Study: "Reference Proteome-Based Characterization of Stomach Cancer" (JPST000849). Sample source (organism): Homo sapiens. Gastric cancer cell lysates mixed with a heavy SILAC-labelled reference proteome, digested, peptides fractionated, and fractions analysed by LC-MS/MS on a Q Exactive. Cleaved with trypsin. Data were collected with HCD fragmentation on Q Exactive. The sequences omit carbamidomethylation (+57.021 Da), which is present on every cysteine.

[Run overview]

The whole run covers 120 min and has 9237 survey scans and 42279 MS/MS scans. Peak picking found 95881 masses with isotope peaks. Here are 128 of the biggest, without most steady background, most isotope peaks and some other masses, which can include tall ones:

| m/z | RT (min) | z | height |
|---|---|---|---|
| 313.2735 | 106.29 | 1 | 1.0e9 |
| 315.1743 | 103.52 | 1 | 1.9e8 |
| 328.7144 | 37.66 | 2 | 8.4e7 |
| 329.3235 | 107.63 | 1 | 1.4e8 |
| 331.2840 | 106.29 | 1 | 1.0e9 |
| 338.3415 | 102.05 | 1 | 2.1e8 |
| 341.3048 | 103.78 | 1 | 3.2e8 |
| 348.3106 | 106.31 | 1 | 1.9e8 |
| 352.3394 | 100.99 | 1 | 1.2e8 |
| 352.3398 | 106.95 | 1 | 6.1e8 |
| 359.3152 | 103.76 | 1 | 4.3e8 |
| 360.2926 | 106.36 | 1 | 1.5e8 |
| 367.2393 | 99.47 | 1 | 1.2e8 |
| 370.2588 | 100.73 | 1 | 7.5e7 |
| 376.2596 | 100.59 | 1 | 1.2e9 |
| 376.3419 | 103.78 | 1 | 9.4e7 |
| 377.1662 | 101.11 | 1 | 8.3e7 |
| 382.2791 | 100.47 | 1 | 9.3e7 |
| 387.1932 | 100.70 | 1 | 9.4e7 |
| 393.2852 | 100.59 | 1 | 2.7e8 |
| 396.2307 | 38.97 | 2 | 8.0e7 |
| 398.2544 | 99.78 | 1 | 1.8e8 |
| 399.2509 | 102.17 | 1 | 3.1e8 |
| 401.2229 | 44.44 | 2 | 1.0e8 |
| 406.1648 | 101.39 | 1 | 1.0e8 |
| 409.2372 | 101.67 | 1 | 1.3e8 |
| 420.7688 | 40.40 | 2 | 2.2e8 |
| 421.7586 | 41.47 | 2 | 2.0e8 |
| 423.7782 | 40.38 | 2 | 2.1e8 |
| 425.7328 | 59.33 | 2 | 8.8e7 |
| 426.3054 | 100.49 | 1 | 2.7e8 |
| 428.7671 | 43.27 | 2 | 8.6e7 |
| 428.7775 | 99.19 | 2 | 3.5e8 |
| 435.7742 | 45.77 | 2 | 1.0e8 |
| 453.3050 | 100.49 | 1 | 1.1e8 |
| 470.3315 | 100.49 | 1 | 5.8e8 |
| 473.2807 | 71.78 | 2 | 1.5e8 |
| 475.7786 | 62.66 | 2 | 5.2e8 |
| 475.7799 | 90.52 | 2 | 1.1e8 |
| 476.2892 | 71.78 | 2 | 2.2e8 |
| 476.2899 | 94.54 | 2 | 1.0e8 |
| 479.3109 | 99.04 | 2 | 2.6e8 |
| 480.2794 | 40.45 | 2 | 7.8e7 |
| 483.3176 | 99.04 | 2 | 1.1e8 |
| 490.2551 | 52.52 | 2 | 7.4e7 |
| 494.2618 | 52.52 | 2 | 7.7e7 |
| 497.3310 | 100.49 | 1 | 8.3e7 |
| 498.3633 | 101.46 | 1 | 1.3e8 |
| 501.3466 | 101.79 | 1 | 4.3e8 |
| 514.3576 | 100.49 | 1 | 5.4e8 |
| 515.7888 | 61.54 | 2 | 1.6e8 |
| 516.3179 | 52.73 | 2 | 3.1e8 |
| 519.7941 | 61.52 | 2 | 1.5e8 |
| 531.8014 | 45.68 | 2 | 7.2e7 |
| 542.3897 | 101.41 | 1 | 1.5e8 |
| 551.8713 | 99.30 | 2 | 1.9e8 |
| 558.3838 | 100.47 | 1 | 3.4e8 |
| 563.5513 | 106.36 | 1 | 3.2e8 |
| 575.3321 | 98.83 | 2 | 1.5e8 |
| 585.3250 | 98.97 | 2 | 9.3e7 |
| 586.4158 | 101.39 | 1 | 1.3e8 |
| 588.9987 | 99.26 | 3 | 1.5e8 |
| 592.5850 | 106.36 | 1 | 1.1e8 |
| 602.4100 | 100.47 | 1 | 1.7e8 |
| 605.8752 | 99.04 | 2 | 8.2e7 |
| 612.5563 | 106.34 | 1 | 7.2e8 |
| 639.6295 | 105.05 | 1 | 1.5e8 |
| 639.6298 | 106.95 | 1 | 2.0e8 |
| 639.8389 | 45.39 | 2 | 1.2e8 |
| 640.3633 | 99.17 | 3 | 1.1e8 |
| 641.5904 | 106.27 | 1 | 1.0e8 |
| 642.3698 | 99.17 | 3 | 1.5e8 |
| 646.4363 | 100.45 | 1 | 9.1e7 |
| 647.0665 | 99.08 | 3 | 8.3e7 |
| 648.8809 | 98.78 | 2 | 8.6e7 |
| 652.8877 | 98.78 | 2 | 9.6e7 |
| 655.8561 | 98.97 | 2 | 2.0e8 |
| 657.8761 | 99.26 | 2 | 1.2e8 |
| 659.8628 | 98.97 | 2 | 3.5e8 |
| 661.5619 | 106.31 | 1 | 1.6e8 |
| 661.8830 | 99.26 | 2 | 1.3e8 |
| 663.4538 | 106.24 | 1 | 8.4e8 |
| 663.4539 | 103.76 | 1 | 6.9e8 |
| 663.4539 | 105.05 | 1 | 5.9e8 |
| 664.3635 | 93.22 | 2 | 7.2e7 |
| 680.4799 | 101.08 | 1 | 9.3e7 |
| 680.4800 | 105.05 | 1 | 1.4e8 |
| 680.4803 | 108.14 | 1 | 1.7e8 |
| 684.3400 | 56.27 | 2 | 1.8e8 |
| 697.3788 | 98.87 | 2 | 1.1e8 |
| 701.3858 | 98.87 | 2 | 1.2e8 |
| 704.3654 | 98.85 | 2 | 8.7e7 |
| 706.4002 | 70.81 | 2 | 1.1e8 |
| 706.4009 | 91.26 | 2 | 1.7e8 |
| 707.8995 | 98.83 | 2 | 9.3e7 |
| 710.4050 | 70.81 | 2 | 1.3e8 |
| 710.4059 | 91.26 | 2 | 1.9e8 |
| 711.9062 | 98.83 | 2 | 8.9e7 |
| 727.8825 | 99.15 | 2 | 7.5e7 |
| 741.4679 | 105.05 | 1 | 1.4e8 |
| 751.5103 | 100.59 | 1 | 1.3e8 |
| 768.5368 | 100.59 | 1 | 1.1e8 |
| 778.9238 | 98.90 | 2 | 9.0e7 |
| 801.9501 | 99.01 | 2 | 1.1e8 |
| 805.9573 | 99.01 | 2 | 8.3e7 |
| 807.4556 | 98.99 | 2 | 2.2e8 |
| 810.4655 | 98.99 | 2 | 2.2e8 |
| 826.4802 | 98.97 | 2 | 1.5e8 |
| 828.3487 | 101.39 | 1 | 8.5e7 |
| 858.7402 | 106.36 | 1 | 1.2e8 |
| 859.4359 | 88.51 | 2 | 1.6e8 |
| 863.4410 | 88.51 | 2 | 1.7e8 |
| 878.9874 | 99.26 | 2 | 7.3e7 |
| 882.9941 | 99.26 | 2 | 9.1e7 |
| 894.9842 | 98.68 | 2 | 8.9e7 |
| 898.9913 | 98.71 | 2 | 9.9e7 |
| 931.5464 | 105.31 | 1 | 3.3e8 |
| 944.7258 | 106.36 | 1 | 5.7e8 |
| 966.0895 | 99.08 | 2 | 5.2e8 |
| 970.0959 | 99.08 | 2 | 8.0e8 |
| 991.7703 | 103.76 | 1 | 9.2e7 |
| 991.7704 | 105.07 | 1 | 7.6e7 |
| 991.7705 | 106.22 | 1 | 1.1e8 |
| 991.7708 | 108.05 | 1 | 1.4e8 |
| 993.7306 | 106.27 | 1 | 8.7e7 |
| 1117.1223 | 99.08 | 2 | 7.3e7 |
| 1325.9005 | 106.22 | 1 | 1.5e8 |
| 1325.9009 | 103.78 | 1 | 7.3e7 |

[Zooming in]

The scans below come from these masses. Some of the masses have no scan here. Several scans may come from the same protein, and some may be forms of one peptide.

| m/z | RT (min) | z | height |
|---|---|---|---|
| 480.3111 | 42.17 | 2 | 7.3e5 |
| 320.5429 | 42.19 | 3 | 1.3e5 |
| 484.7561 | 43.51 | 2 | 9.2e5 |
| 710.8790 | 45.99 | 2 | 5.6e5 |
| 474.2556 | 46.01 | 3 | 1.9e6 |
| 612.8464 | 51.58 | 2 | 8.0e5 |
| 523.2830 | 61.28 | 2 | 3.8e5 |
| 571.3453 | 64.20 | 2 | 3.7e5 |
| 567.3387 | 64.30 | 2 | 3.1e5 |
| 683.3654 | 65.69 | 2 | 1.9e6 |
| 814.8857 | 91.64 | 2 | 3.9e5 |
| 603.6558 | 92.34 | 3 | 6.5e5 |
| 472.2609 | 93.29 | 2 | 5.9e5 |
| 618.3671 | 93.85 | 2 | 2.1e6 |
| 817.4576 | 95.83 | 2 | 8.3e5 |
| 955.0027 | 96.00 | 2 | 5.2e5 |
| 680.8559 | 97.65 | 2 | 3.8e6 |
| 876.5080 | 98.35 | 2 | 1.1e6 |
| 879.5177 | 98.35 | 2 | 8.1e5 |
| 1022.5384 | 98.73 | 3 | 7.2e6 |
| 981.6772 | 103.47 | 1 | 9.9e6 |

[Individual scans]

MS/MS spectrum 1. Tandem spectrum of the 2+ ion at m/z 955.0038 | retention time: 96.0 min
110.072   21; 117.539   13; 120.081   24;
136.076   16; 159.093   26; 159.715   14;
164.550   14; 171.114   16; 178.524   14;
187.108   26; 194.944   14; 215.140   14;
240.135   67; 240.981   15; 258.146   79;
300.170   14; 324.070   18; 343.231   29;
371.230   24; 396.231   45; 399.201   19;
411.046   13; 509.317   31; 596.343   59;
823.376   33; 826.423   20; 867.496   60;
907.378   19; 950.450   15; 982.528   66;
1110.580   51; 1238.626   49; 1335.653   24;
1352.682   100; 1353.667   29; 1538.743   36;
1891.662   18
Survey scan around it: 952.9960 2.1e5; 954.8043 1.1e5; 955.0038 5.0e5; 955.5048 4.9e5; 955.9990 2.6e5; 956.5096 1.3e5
Fragment ions: 159.093: Imm-W, 215.140: int(TL), 240.135: b3-H2O, 258.146: b3, 300.170: int(LW), 343.231: a4, 371.230: b4, 396.231: y3, 509.317: y4, 596.343: y5, 826.423: y14++, 867.496: y8, 982.528: y9, 1110.580: y10, 1238.626: y11, 1335.653: y12-NH3, 1352.682: y12, 1538.743: y13
Interpretation: GSLLWNQQDGTLSLSQR(+6), 0.90
Source protein: ER membrane protein complex subunit 10 (EMC10, Q5UCC4)

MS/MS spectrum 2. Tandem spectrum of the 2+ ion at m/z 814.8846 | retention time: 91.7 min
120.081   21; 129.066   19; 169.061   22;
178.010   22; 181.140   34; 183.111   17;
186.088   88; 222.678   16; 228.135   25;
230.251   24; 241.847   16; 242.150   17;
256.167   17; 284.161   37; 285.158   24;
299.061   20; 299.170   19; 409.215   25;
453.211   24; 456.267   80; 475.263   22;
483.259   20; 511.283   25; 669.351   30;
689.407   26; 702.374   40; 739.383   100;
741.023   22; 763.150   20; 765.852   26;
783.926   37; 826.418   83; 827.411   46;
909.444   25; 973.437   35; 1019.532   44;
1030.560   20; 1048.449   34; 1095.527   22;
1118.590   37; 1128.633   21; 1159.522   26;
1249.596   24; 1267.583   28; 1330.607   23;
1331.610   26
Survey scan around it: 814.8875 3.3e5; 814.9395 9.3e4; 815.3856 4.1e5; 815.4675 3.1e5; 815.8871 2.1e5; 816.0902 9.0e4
Fragment ions: 120.081: Imm-F, 169.061: b2-NH3, 181.140: y1, 186.088: b2, 285.158: int(LGN), 299.170: b3, 453.211: b5-NH3, 456.267: y3, 739.383: y6, 826.418: y7, 973.437: y8, 1095.527: y9-CH4SO, 1159.522: y9, 1330.607: y11, 1331.610: y11 13C
Interpretation: GQLGNWM(ox)SPADFQR(+6), 0.99
Source protein: Phosphoenolpyruvate carboxykinase [GTP], mitochondrial (PCK2, Q16822)

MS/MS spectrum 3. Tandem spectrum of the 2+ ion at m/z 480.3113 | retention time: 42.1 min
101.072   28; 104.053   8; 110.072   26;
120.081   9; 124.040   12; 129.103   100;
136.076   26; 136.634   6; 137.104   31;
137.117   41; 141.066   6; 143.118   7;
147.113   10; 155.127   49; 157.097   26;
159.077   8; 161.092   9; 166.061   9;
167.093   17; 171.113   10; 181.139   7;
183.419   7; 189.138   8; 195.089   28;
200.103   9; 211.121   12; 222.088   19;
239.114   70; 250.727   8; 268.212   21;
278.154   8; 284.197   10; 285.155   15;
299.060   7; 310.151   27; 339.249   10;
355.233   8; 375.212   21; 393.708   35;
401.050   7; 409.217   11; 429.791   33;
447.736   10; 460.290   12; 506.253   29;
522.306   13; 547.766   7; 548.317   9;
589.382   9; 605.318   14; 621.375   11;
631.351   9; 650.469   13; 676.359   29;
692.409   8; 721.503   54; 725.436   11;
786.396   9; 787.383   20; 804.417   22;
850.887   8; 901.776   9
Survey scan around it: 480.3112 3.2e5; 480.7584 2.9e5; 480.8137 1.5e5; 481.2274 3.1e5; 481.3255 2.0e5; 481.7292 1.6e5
Fragment ions: 110.072: Imm-H, 137.117: y1-H2O, 155.127: y1, 211.121: a2, 239.114: b2, 268.212: y2, 284.197: int(AVL), 310.151: b3, 339.249: y3, 409.217: b4, 429.791: y8++, 522.306: b5, 621.375: b6, 650.469: y6, 692.409: b7, 721.503: y7
Interpretation: THAVLVALK(+8), 0.99
Source protein: Proteasome subunit alpha type-1 (PSMA1, P25786)

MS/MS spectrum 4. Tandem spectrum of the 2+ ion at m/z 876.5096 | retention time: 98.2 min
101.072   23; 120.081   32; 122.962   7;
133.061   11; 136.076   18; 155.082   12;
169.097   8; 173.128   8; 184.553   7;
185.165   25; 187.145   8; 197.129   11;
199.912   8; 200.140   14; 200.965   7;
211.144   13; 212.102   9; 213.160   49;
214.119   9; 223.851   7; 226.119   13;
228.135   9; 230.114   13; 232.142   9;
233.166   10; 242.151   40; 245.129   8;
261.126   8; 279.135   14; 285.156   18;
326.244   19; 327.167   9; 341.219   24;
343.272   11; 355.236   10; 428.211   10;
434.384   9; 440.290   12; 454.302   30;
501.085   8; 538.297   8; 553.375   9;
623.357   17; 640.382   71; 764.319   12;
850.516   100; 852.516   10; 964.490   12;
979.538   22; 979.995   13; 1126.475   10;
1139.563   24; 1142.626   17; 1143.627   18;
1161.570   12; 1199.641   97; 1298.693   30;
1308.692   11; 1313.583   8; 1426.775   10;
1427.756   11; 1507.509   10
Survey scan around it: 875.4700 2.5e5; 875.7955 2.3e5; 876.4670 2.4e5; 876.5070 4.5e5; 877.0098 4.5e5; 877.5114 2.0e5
Fragment ions: 101.072: Imm-Q, 136.076: Imm-Y, 185.165: a2, 200.140: int(QV-CO), 211.144: int(PL), 213.160: b2, 228.135: int(QV), 232.142: y2, 242.151: int(IQ), 285.156: int(QVG), 326.244: b3, 341.219: int(IQV), 355.236: int(LIQ), 454.302: b4, 553.375: b5, 623.357: y6-NH3, 640.382: y6, 850.516: y8, 1142.626: y10, 1143.627: y10 13C, 1199.641: y11, 1298.693: y12, 1426.775: y13
Interpretation: VLIQVGYEPLPPTIGR, 0.99
Source protein: Mitochondrial carrier homolog 2 (MTCH2, Q9Y6C9)

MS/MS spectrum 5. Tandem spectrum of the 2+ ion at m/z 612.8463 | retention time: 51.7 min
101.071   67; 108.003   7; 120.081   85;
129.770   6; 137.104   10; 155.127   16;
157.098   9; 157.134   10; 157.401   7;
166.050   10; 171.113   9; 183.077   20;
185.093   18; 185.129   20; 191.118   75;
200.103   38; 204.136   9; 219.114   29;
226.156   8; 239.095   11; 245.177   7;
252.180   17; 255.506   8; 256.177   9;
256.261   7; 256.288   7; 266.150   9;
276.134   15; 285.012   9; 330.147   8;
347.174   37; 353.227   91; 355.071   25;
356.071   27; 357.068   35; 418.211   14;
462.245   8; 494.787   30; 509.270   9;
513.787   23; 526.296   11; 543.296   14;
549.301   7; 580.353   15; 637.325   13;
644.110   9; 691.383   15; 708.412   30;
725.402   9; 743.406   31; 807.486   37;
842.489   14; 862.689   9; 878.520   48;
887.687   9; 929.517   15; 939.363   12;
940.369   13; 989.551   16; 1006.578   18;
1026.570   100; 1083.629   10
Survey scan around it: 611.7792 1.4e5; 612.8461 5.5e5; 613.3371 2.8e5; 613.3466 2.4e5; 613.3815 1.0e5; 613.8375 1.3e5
Fragment ions: 101.071: Imm-Q, 120.081: Imm-F, 155.127: y1, 171.113: int(AV), 191.118: a2, 200.103: int(QA), 219.114: b2, 256.177: y2, 276.134: int(FQ), 330.147: b3-NH3, 347.174: b3, 353.227: y3, 418.211: b4, 494.787: y9-H2O++, 580.353: y5, 691.383: y6-NH3, 708.412: y6, 807.486: y7, 878.520: y8, 989.551: y9-NH3, 1006.578: y9
Interpretation: AFQAVQNLPTK(+8), 0.99
Source protein: Rho GTPase-activating protein 18 (ARHGAP18, Q8N392)

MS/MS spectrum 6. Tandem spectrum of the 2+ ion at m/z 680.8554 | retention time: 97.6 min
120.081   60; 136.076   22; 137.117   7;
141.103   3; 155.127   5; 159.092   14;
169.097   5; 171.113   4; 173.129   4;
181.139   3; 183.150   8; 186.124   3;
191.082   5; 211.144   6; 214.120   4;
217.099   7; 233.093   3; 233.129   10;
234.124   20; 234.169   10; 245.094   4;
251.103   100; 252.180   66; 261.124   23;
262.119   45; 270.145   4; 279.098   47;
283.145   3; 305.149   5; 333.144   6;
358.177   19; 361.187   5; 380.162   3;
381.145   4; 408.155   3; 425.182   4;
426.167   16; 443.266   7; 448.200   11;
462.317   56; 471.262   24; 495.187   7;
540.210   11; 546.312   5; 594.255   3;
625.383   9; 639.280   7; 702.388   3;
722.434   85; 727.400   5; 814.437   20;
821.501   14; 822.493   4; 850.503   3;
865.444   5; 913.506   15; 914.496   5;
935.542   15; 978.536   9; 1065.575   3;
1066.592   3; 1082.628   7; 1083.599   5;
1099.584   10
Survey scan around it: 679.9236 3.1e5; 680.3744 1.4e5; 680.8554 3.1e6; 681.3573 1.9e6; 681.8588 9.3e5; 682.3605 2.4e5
Fragment ions: 120.081: Imm-F, 136.076: Imm-Y, 137.117: y1-H2O, 155.127: y1, 183.150: int(PL-CO), 186.124: int(NV-CO), 211.144: int(PL), 214.120: int(NV), 233.129: int(PY-CO), 234.124: int(FN-CO), 234.169: y2-H2O, 251.103: a2, 252.180: y2, 261.124: int(PY), 262.119: int(FN), 279.098: b2, 358.177: int(PYP), 361.187: int(FNV), 408.155: b3-H2O, 425.182: int(YFN), 426.167: b3, 462.317: y4, 471.262: int(PYPL), 540.210: b4, 625.383: y5, 639.280: b5, 722.434: y6, 821.501: y7, 935.542: y8
Interpretation: DYFNVPYPLPK(+8), 0.99
Source protein: Puromycin-sensitive aminopeptidase (NPEPPS, P55786) (or a close relative)

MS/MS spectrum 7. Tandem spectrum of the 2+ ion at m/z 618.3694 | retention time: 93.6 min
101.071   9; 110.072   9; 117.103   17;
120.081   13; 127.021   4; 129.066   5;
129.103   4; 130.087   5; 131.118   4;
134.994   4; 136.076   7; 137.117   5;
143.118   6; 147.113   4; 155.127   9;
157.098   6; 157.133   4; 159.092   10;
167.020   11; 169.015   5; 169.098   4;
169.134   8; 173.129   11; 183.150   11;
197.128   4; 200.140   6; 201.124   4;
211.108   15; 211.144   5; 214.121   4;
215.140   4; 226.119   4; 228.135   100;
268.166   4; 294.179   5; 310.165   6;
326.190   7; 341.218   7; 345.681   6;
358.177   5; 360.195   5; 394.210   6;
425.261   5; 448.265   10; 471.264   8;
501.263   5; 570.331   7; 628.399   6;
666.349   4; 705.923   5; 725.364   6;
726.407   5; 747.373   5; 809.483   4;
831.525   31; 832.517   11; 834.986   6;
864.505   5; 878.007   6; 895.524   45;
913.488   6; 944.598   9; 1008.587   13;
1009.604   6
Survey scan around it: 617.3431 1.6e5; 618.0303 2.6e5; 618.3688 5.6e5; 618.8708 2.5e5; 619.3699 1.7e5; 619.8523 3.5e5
Fragment ions: 101.071: Imm-Q, 137.117: y1-H2O, 155.127: y1, 200.140: a2, 211.108: b2-NH3, 228.135: b2, 326.190: y3, 341.218: b3, 360.195: int(M(ox)LV), 425.261: y4, 448.265: y8++, 471.264: int(IPIM(ox)), 570.331: int(PIM(ox)LV), 831.525: y8-CH4SO, 895.524: y8, 944.598: y9-CH4SO, 1008.587: y9
Interpretation: VQIPIM(ox)LVGNK(+8), 0.99
Source protein: GTP-binding protein Rheb (RHEB, Q15382)

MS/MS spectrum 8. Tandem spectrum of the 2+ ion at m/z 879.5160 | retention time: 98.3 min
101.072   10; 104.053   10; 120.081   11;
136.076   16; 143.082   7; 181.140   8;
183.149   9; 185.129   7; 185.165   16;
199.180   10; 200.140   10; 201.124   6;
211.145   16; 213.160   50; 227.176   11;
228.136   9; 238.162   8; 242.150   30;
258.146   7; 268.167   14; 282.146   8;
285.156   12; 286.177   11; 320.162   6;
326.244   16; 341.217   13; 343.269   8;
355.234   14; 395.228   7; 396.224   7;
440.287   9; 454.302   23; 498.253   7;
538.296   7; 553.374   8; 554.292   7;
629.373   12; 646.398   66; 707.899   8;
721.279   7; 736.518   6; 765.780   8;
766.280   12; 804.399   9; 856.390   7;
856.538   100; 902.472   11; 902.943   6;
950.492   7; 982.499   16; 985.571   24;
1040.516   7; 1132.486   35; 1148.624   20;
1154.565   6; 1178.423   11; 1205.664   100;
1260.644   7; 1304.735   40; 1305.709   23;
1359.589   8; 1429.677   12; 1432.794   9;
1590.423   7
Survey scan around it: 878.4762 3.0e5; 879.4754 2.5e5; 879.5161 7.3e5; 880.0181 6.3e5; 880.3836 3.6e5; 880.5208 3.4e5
Relative to scan 4, the neutral mass is about 6.01 Da heavier. Shared peaks include scan 4's b2, b3, b4 and b5. Moved by the same mass: that scan's y2 to 238.162, y6 to 646.398, y8 to 856.538, y11 to 1205.664, y13 to 1432.794.
Fragment ions: 101.072: Imm-Q, 136.076: Imm-Y, 181.140: y1, 183.149: int(PL-CO), 185.165: a2, 199.180: int(LI-CO), 200.140: int(QV-CO), 211.145: int(PL), 213.160: b2, 227.176: int(LI), 228.136: int(QV), 238.162: y2, 242.150: int(IQ), 285.156: int(QVG), 320.162: int(VGY), 326.244: b3, 341.217: int(IQV), 355.234: int(LIQ), 454.302: b4, 553.374: b5, 629.373: y6-NH3, 646.398: y6, 707.899: y13-H2O++, 856.538: y8, 985.571: y9, 1205.664: y11, 1304.735: y12, 1432.794: y13
Interpretation: VLIQVGYEPLPPTIGR(+6), 0.99
Source protein: Mitochondrial carrier homolog 2 (MTCH2, Q9Y6C9)

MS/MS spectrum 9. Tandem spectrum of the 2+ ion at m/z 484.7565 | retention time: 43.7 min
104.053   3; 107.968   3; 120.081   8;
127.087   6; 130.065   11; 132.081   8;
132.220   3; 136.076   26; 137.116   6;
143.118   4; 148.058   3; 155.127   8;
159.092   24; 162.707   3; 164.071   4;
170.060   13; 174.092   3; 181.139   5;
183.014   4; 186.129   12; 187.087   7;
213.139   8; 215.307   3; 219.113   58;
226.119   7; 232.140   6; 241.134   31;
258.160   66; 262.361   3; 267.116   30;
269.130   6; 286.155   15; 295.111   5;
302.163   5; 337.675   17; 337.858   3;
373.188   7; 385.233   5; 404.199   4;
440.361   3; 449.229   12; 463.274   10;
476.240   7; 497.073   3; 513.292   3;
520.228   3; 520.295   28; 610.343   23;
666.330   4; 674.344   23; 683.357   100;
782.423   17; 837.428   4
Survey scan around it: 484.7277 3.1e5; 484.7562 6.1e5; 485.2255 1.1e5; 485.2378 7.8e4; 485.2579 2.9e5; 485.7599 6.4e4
Fragment ions: 136.076: Imm-Y, 159.092: Imm-W, 181.139: y1, 232.140: y5++, 258.160: a2, 286.155: b2, 463.274: y5, 476.240: precursor-NH3++, 520.295: y6, 666.330: y7-NH3, 683.357: y7, 782.423: y8
Interpretation: WVYGPGGAR(+6), 0.99
Source protein: Dynactin subunit 3 (DCTN3, O75935)

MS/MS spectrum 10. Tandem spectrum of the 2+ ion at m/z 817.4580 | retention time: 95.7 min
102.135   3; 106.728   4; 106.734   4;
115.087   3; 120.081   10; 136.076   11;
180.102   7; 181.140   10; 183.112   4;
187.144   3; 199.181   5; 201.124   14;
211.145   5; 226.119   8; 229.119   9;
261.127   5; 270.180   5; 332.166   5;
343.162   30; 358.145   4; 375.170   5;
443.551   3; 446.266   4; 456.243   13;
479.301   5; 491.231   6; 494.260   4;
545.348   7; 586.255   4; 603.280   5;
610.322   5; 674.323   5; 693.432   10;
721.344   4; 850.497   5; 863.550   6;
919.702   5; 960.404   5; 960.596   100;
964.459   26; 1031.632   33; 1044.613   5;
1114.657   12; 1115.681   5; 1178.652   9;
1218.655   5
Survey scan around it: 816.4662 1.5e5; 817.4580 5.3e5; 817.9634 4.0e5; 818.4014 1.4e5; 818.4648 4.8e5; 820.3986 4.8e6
Fragment ions: 181.140: y1, 201.124: a2, 226.119: int(APG), 229.119: b2, 261.127: int(LM(ox)), 332.166: int(LM(ox)A), 343.162: b3, 375.170: int(NLM(ox)), 456.243: b4, 479.301: y4, 586.255: b5-NH3, 603.280: b5, 610.322: b6-CH4SO, 674.323: b6, 693.432: y6, 863.550: y8, 960.596: y9, 1031.632: y10, 1178.652: y11
Interpretation: DLNLM(ox)APGLTIQAVR(+6), 0.99
Source protein: Erlin-1 (ERLIN1, O75477)

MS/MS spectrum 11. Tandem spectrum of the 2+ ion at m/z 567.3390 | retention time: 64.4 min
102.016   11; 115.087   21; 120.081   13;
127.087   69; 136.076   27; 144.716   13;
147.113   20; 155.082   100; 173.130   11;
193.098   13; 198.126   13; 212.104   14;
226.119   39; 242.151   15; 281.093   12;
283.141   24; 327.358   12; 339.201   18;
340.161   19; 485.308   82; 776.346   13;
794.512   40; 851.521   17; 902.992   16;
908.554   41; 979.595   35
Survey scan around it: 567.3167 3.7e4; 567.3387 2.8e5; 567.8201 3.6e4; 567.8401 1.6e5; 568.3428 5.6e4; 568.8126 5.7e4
Fragment ions: 127.087: a2, 147.113: y1, 155.082: b2, 198.126: a3, 212.104: int(GGP), 226.119: b3, 242.151: int(QL), 283.141: b4, 339.201: int(LPQ), 340.161: b5, 485.308: y4, 794.512: y7, 908.554: y9, 979.595: y10
Interpretation: GPAGGPVLPQLK, 0.99
Source protein: Ras and Rab interactor 1 (RIN1, Q13671)

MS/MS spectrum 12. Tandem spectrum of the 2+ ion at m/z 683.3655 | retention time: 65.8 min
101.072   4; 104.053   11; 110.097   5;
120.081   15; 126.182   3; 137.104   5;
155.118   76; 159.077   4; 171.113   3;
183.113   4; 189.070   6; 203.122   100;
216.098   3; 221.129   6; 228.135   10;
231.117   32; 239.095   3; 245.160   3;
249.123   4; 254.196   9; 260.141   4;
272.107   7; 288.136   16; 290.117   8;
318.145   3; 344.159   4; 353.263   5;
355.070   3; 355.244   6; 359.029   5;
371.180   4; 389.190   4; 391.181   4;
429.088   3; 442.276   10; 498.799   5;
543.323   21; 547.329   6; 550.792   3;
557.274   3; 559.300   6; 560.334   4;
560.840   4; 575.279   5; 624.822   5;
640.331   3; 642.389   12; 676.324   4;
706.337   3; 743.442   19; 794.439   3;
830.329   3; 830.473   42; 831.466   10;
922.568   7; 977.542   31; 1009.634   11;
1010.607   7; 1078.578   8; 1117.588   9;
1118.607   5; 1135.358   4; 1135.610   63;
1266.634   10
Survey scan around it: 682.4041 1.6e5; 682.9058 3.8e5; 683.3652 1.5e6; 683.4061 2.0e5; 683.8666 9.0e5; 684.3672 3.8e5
Fragment ions: 104.053: Imm-M, 120.081: Imm-F, 159.077: int(GT), 189.070: int(MG), 203.122: a2, 221.129: int(TF-CO), 231.117: b2, 249.123: int(TF), 254.196: y2, 260.141: a3, 272.107: int(MGT-H2O), 288.136: b3, 290.117: int(MGT), 355.244: y3, 371.180: b4-H2O, 389.190: b4, 442.276: y4, 543.323: y5, 559.300: y11-H2O++, 624.822: y12-H2O++, 642.389: y6, 743.442: y7, 830.473: y8, 977.542: y9, 1078.578: y10, 1117.588: y11-H2O, 1135.610: y11, 1266.634: y12
Interpretation: VMGTFSTVTSTVK(+8), 0.99
Source protein: Signal recognition particle receptor subunit alpha (SRPRA, P08240)

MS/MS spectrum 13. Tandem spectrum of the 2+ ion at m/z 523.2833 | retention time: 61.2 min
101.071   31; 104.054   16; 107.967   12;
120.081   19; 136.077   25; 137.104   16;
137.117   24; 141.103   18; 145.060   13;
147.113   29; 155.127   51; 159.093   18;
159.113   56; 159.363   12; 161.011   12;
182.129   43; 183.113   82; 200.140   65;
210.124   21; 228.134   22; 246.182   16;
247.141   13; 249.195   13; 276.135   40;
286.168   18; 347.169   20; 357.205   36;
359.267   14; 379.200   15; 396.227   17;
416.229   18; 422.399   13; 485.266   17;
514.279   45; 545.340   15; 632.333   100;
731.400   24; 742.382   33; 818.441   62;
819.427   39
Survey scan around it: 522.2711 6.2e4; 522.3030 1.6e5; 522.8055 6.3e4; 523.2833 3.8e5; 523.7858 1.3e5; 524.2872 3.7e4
Fragment ions: 101.071: a1, 104.054: Imm-M, 120.081: Imm-F, 137.117: y1-H2O, 155.127: y1, 200.140: a2, 210.124: b2-H2O, 228.134: b2, 276.135: int(FQ), 286.168: y2, 357.205: y3, 396.227: b4-H2O, 485.266: y4, 514.279: precursor-H2O++, 632.333: y5, 731.400: y6, 742.382: b7-H2O, 818.441: y7
Interpretation: QVSVFQAMK(+8), 0.99
Source protein: Epiplakin (EPPK1, P58107)

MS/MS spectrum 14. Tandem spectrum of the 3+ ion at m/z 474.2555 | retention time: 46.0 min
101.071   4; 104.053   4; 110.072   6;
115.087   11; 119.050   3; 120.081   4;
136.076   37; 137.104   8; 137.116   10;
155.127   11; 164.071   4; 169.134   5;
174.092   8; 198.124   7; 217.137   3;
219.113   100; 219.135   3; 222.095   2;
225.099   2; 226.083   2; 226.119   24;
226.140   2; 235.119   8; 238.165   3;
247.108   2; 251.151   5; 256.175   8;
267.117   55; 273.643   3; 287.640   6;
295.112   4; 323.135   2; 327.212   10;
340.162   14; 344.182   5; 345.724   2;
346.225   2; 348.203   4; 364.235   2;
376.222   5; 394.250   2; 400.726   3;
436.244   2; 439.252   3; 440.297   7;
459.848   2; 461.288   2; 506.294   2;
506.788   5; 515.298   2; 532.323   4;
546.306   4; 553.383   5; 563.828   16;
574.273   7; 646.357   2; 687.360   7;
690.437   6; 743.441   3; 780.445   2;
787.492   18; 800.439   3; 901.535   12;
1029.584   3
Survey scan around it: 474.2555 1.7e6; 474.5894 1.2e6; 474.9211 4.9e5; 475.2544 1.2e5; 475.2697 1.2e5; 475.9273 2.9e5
Fragment ions: 101.071: Imm-Q, 104.053: Imm-M, 110.072: Imm-H, 136.076: Imm-Y, 137.116: y1-H2O, 155.127: y1, 198.124: int(PQ-CO), 226.119: int(PQ), 235.119: int(PH), 238.165: y2-H2O, 251.151: int(HI), 256.175: y2, 267.117: a2, 295.112: b2, 327.212: y3, 340.162: int(PQN), 345.724: y6++, 348.203: int(PHI), 364.235: int(HII), 376.222: y10+++, 394.250: y7++, 440.297: y4, 461.288: int(PHII), 506.294: y9-H2O++, 506.788: y9-NH3++, 515.298: y9++, 532.323: int(PHIIA), 553.383: y5, 563.828: y10++, 574.273: int(PQNPH), 687.360: int(PQNPHI), 690.437: y6, 787.492: y7, 901.535: y8
Interpretation: YMPQNPHIIATK(+8), 0.99
Source protein: Histone-binding protein RBBP7 (RBBP7, Q16576)

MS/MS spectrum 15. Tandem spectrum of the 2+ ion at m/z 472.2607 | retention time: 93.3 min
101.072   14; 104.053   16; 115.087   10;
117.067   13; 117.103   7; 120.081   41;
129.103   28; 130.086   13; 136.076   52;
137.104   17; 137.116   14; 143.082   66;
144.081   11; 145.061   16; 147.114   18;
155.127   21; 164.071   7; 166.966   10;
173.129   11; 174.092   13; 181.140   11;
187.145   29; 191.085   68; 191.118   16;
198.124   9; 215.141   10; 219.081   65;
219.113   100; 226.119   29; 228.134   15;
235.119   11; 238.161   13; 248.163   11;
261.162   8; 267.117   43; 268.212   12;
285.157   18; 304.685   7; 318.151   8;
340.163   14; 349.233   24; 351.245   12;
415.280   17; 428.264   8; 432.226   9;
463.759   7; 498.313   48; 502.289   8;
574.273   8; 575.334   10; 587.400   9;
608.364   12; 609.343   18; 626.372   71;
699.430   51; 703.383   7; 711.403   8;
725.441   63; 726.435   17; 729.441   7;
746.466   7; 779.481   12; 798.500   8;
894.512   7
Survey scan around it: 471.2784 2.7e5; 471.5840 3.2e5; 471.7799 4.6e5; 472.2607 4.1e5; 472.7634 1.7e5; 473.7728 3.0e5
Fragment ions: 101.072: Imm-Q, 104.053: Imm-M, 120.081: Imm-F, 181.140: y1, 191.085: a2, 219.081: b2, 238.161: y2, 318.151: b3, 351.245: y3, 498.313: y4, 609.343: y5-NH3, 626.372: y5, 725.441: y6
Interpretation: SMVQFIGR(+6), 0.99
Source protein: Mitochondrial carrier homolog 2 (MTCH2, Q9Y6C9)

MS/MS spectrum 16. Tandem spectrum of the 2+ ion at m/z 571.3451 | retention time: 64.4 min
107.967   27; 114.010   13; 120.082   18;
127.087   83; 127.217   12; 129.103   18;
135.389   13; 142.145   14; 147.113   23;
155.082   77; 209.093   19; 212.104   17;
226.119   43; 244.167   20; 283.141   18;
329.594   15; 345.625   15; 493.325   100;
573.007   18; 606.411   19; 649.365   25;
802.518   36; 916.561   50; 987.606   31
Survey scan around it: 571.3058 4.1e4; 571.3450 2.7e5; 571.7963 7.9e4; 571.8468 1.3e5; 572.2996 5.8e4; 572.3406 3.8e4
Against scan 11, the neutral mass is about 8.01 Da heavier. The peaks in common include scan 11's b2, b3 and b4. Moved by the same mass: scan 11's y4 to 493.325, y7 to 802.518, y9 to 916.561, y10 to 987.606.
Fragment ions: 127.087: a2, 155.082: b2, 212.104: int(GGP), 226.119: b3, 283.141: b4, 493.325: y4, 606.411: y5, 649.365: b8, 802.518: y7, 916.561: y9, 987.606: y10
Interpretation: GPAGGPVLPQLK(+8), 0.99
Source protein: Ras and Rab interactor 1 (RIN1, Q13671)

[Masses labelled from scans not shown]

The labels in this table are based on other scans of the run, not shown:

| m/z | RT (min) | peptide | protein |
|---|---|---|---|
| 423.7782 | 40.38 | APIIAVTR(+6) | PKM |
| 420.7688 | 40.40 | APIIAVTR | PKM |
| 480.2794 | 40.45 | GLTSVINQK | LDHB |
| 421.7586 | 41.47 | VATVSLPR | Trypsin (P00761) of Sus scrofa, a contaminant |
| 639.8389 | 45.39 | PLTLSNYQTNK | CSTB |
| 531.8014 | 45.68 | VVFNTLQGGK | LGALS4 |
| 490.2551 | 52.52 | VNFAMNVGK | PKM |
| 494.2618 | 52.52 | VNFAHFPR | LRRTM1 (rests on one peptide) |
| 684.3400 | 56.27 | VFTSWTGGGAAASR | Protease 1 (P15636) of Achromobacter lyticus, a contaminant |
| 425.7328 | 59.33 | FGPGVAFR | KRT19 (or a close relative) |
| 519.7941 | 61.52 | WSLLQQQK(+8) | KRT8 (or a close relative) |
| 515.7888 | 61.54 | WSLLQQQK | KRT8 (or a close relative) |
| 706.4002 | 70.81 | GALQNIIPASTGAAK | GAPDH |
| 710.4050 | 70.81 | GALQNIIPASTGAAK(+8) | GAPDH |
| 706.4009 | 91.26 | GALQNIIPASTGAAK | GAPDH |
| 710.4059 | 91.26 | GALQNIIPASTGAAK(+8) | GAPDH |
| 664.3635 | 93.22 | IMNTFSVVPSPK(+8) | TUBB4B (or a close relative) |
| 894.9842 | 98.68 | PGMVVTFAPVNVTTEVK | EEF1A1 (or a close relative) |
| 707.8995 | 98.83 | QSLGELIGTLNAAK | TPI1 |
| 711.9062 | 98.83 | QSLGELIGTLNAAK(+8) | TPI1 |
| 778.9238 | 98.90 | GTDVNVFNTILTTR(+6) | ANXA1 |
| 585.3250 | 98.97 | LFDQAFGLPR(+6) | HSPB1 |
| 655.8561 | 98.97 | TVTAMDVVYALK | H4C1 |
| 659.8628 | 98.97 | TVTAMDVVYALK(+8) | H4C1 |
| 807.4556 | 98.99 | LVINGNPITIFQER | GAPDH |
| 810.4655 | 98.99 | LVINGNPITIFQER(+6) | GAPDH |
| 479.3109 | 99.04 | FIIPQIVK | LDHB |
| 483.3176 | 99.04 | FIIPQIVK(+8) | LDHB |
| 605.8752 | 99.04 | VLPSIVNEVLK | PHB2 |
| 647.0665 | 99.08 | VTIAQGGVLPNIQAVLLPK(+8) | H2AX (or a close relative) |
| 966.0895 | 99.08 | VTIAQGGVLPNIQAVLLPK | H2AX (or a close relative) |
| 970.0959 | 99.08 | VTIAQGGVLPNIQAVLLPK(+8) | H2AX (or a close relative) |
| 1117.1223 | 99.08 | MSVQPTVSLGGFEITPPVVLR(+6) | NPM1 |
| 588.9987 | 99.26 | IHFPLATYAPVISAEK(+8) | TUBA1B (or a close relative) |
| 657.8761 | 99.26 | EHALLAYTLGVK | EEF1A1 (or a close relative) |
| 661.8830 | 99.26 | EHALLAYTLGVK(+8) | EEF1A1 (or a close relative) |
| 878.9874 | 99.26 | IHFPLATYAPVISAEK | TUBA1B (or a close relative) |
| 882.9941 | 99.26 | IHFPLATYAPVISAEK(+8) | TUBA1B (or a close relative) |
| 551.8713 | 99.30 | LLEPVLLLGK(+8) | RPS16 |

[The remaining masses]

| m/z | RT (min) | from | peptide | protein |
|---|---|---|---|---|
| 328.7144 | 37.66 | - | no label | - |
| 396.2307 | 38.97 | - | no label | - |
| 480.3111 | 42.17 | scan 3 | THAVLVALK(+8) | PSMA1 |
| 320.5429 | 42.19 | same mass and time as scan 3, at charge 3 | THAVLVALK(+8) | PSMA1 |
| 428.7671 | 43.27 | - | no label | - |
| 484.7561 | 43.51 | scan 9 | WVYGPGGAR(+6) | DCTN3 |
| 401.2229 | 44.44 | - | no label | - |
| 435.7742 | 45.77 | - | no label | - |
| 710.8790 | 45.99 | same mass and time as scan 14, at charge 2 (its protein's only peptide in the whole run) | YMPQNPHIIATK(+8) | RBBP7 (rests on one peptide) |
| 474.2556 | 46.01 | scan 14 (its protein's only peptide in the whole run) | YMPQNPHIIATK(+8) | RBBP7 (rests on one peptide) |
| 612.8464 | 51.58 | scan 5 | AFQAVQNLPTK(+8) | ARHGAP18 |
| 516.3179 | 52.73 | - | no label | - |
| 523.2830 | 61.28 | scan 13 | QVSVFQAMK(+8) | EPPK1 |
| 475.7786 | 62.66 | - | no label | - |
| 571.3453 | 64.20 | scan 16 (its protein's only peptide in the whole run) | GPAGGPVLPQLK(+8) | RIN1 (rests on one peptide) |
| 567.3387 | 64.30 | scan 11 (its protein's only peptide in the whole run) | GPAGGPVLPQLK | RIN1 (rests on one peptide) |
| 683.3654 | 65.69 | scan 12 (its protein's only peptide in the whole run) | VMGTFSTVTSTVK(+8) | SRPRA (rests on one peptide) |
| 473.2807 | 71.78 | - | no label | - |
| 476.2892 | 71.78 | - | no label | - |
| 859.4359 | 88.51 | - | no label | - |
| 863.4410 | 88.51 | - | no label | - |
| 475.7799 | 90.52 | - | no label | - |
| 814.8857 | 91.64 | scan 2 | GQLGNWM(ox)SPADFQR(+6) | PCK2 |
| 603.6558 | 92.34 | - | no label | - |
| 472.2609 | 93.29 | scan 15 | SMVQFIGR(+6) | MTCH2 |
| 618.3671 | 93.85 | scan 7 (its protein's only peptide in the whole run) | VQIPIM(ox)LVGNK(+8) | RHEB (rests on one peptide) |
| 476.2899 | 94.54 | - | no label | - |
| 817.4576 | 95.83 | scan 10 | DLNLM(ox)APGLTIQAVR(+6) | ERLIN1 |
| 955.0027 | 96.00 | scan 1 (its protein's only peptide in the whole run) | GSLLWNQQDGTLSLSQR(+6) | EMC10 (rests on one peptide) |
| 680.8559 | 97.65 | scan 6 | DYFNVPYPLPK(+8) | NPEPPS (or a close relative) |
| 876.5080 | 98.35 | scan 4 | VLIQVGYEPLPPTIGR | MTCH2 |
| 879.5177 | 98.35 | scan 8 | VLIQVGYEPLPPTIGR(+6) | MTCH2 |
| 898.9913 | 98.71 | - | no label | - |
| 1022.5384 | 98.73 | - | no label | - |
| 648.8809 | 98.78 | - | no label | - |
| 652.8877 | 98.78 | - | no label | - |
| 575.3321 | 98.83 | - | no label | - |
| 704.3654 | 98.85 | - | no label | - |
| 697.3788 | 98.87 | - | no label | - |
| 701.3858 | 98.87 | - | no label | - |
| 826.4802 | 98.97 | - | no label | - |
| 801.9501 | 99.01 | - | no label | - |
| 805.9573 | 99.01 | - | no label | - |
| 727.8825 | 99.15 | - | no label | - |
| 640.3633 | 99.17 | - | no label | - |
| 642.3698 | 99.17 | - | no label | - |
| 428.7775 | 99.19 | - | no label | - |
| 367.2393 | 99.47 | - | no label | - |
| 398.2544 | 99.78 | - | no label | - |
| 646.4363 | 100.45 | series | likely an ethoxylated polymer, in a series with steps of C2H4O | - |
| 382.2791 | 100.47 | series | likely an ethoxylated polymer, in a series with steps of C2H4O | - |
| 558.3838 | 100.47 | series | likely an ethoxylated polymer, in a series with steps of C2H4O | - |
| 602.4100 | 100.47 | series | likely an ethoxylated polymer, in a series with steps of C2H4O | - |
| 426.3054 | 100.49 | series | likely an ethoxylated polymer, in a series with steps of C2H4O | - |
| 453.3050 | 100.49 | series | likely an ethoxylated polymer, in a series with steps of C2H4O | - |
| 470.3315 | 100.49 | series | likely an ethoxylated polymer, in a series with steps of C2H4O | - |
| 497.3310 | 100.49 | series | likely an ethoxylated polymer, in a series with steps of C2H4O | - |
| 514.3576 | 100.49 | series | likely an ethoxylated polymer, in a series with steps of C2H4O | - |
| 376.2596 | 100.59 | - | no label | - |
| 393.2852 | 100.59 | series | likely an ethoxylated polymer, in a series with steps of C2H4O | - |
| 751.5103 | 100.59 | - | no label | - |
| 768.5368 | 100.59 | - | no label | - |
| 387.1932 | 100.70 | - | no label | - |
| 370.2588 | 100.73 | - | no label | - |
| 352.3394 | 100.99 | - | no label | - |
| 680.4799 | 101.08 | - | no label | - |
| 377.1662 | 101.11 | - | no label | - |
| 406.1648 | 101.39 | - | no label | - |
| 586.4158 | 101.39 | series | likely an ethoxylated polymer, in a series with steps of C2H4O | - |
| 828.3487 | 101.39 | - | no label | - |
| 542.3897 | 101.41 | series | likely an ethoxylated polymer, in a series with steps of C2H4O | - |
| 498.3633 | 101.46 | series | likely an ethoxylated polymer, in a series with steps of C2H4O | - |
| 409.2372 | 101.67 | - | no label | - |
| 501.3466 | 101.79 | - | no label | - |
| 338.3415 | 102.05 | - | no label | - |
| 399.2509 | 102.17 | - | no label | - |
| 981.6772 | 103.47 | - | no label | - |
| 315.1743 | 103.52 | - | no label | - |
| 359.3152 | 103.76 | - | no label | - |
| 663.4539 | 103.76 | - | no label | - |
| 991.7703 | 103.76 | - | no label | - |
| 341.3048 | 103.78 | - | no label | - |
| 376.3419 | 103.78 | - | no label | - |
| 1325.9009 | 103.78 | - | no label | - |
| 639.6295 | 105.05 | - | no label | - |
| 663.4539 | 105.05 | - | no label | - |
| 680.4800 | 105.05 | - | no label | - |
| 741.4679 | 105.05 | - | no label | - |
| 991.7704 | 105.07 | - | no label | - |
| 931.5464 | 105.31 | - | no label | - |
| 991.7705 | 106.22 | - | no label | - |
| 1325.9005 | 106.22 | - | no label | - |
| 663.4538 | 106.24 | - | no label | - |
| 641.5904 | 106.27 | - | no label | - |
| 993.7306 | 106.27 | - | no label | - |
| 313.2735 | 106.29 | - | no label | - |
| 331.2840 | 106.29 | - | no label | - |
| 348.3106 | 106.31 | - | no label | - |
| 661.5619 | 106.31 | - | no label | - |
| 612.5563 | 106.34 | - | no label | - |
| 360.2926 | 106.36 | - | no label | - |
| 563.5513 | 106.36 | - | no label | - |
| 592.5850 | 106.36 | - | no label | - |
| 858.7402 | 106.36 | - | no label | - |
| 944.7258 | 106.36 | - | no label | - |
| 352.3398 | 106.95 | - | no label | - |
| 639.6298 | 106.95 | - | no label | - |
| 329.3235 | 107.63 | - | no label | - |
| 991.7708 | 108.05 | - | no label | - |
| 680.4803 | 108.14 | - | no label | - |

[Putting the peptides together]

- Scans 4, 8 and 15: 2 peptides of Mitochondrial carrier homolog 2 (MTCH2, Q9Y6C9). These scans cover residues 26-41 and 148-155 of its 303 residues.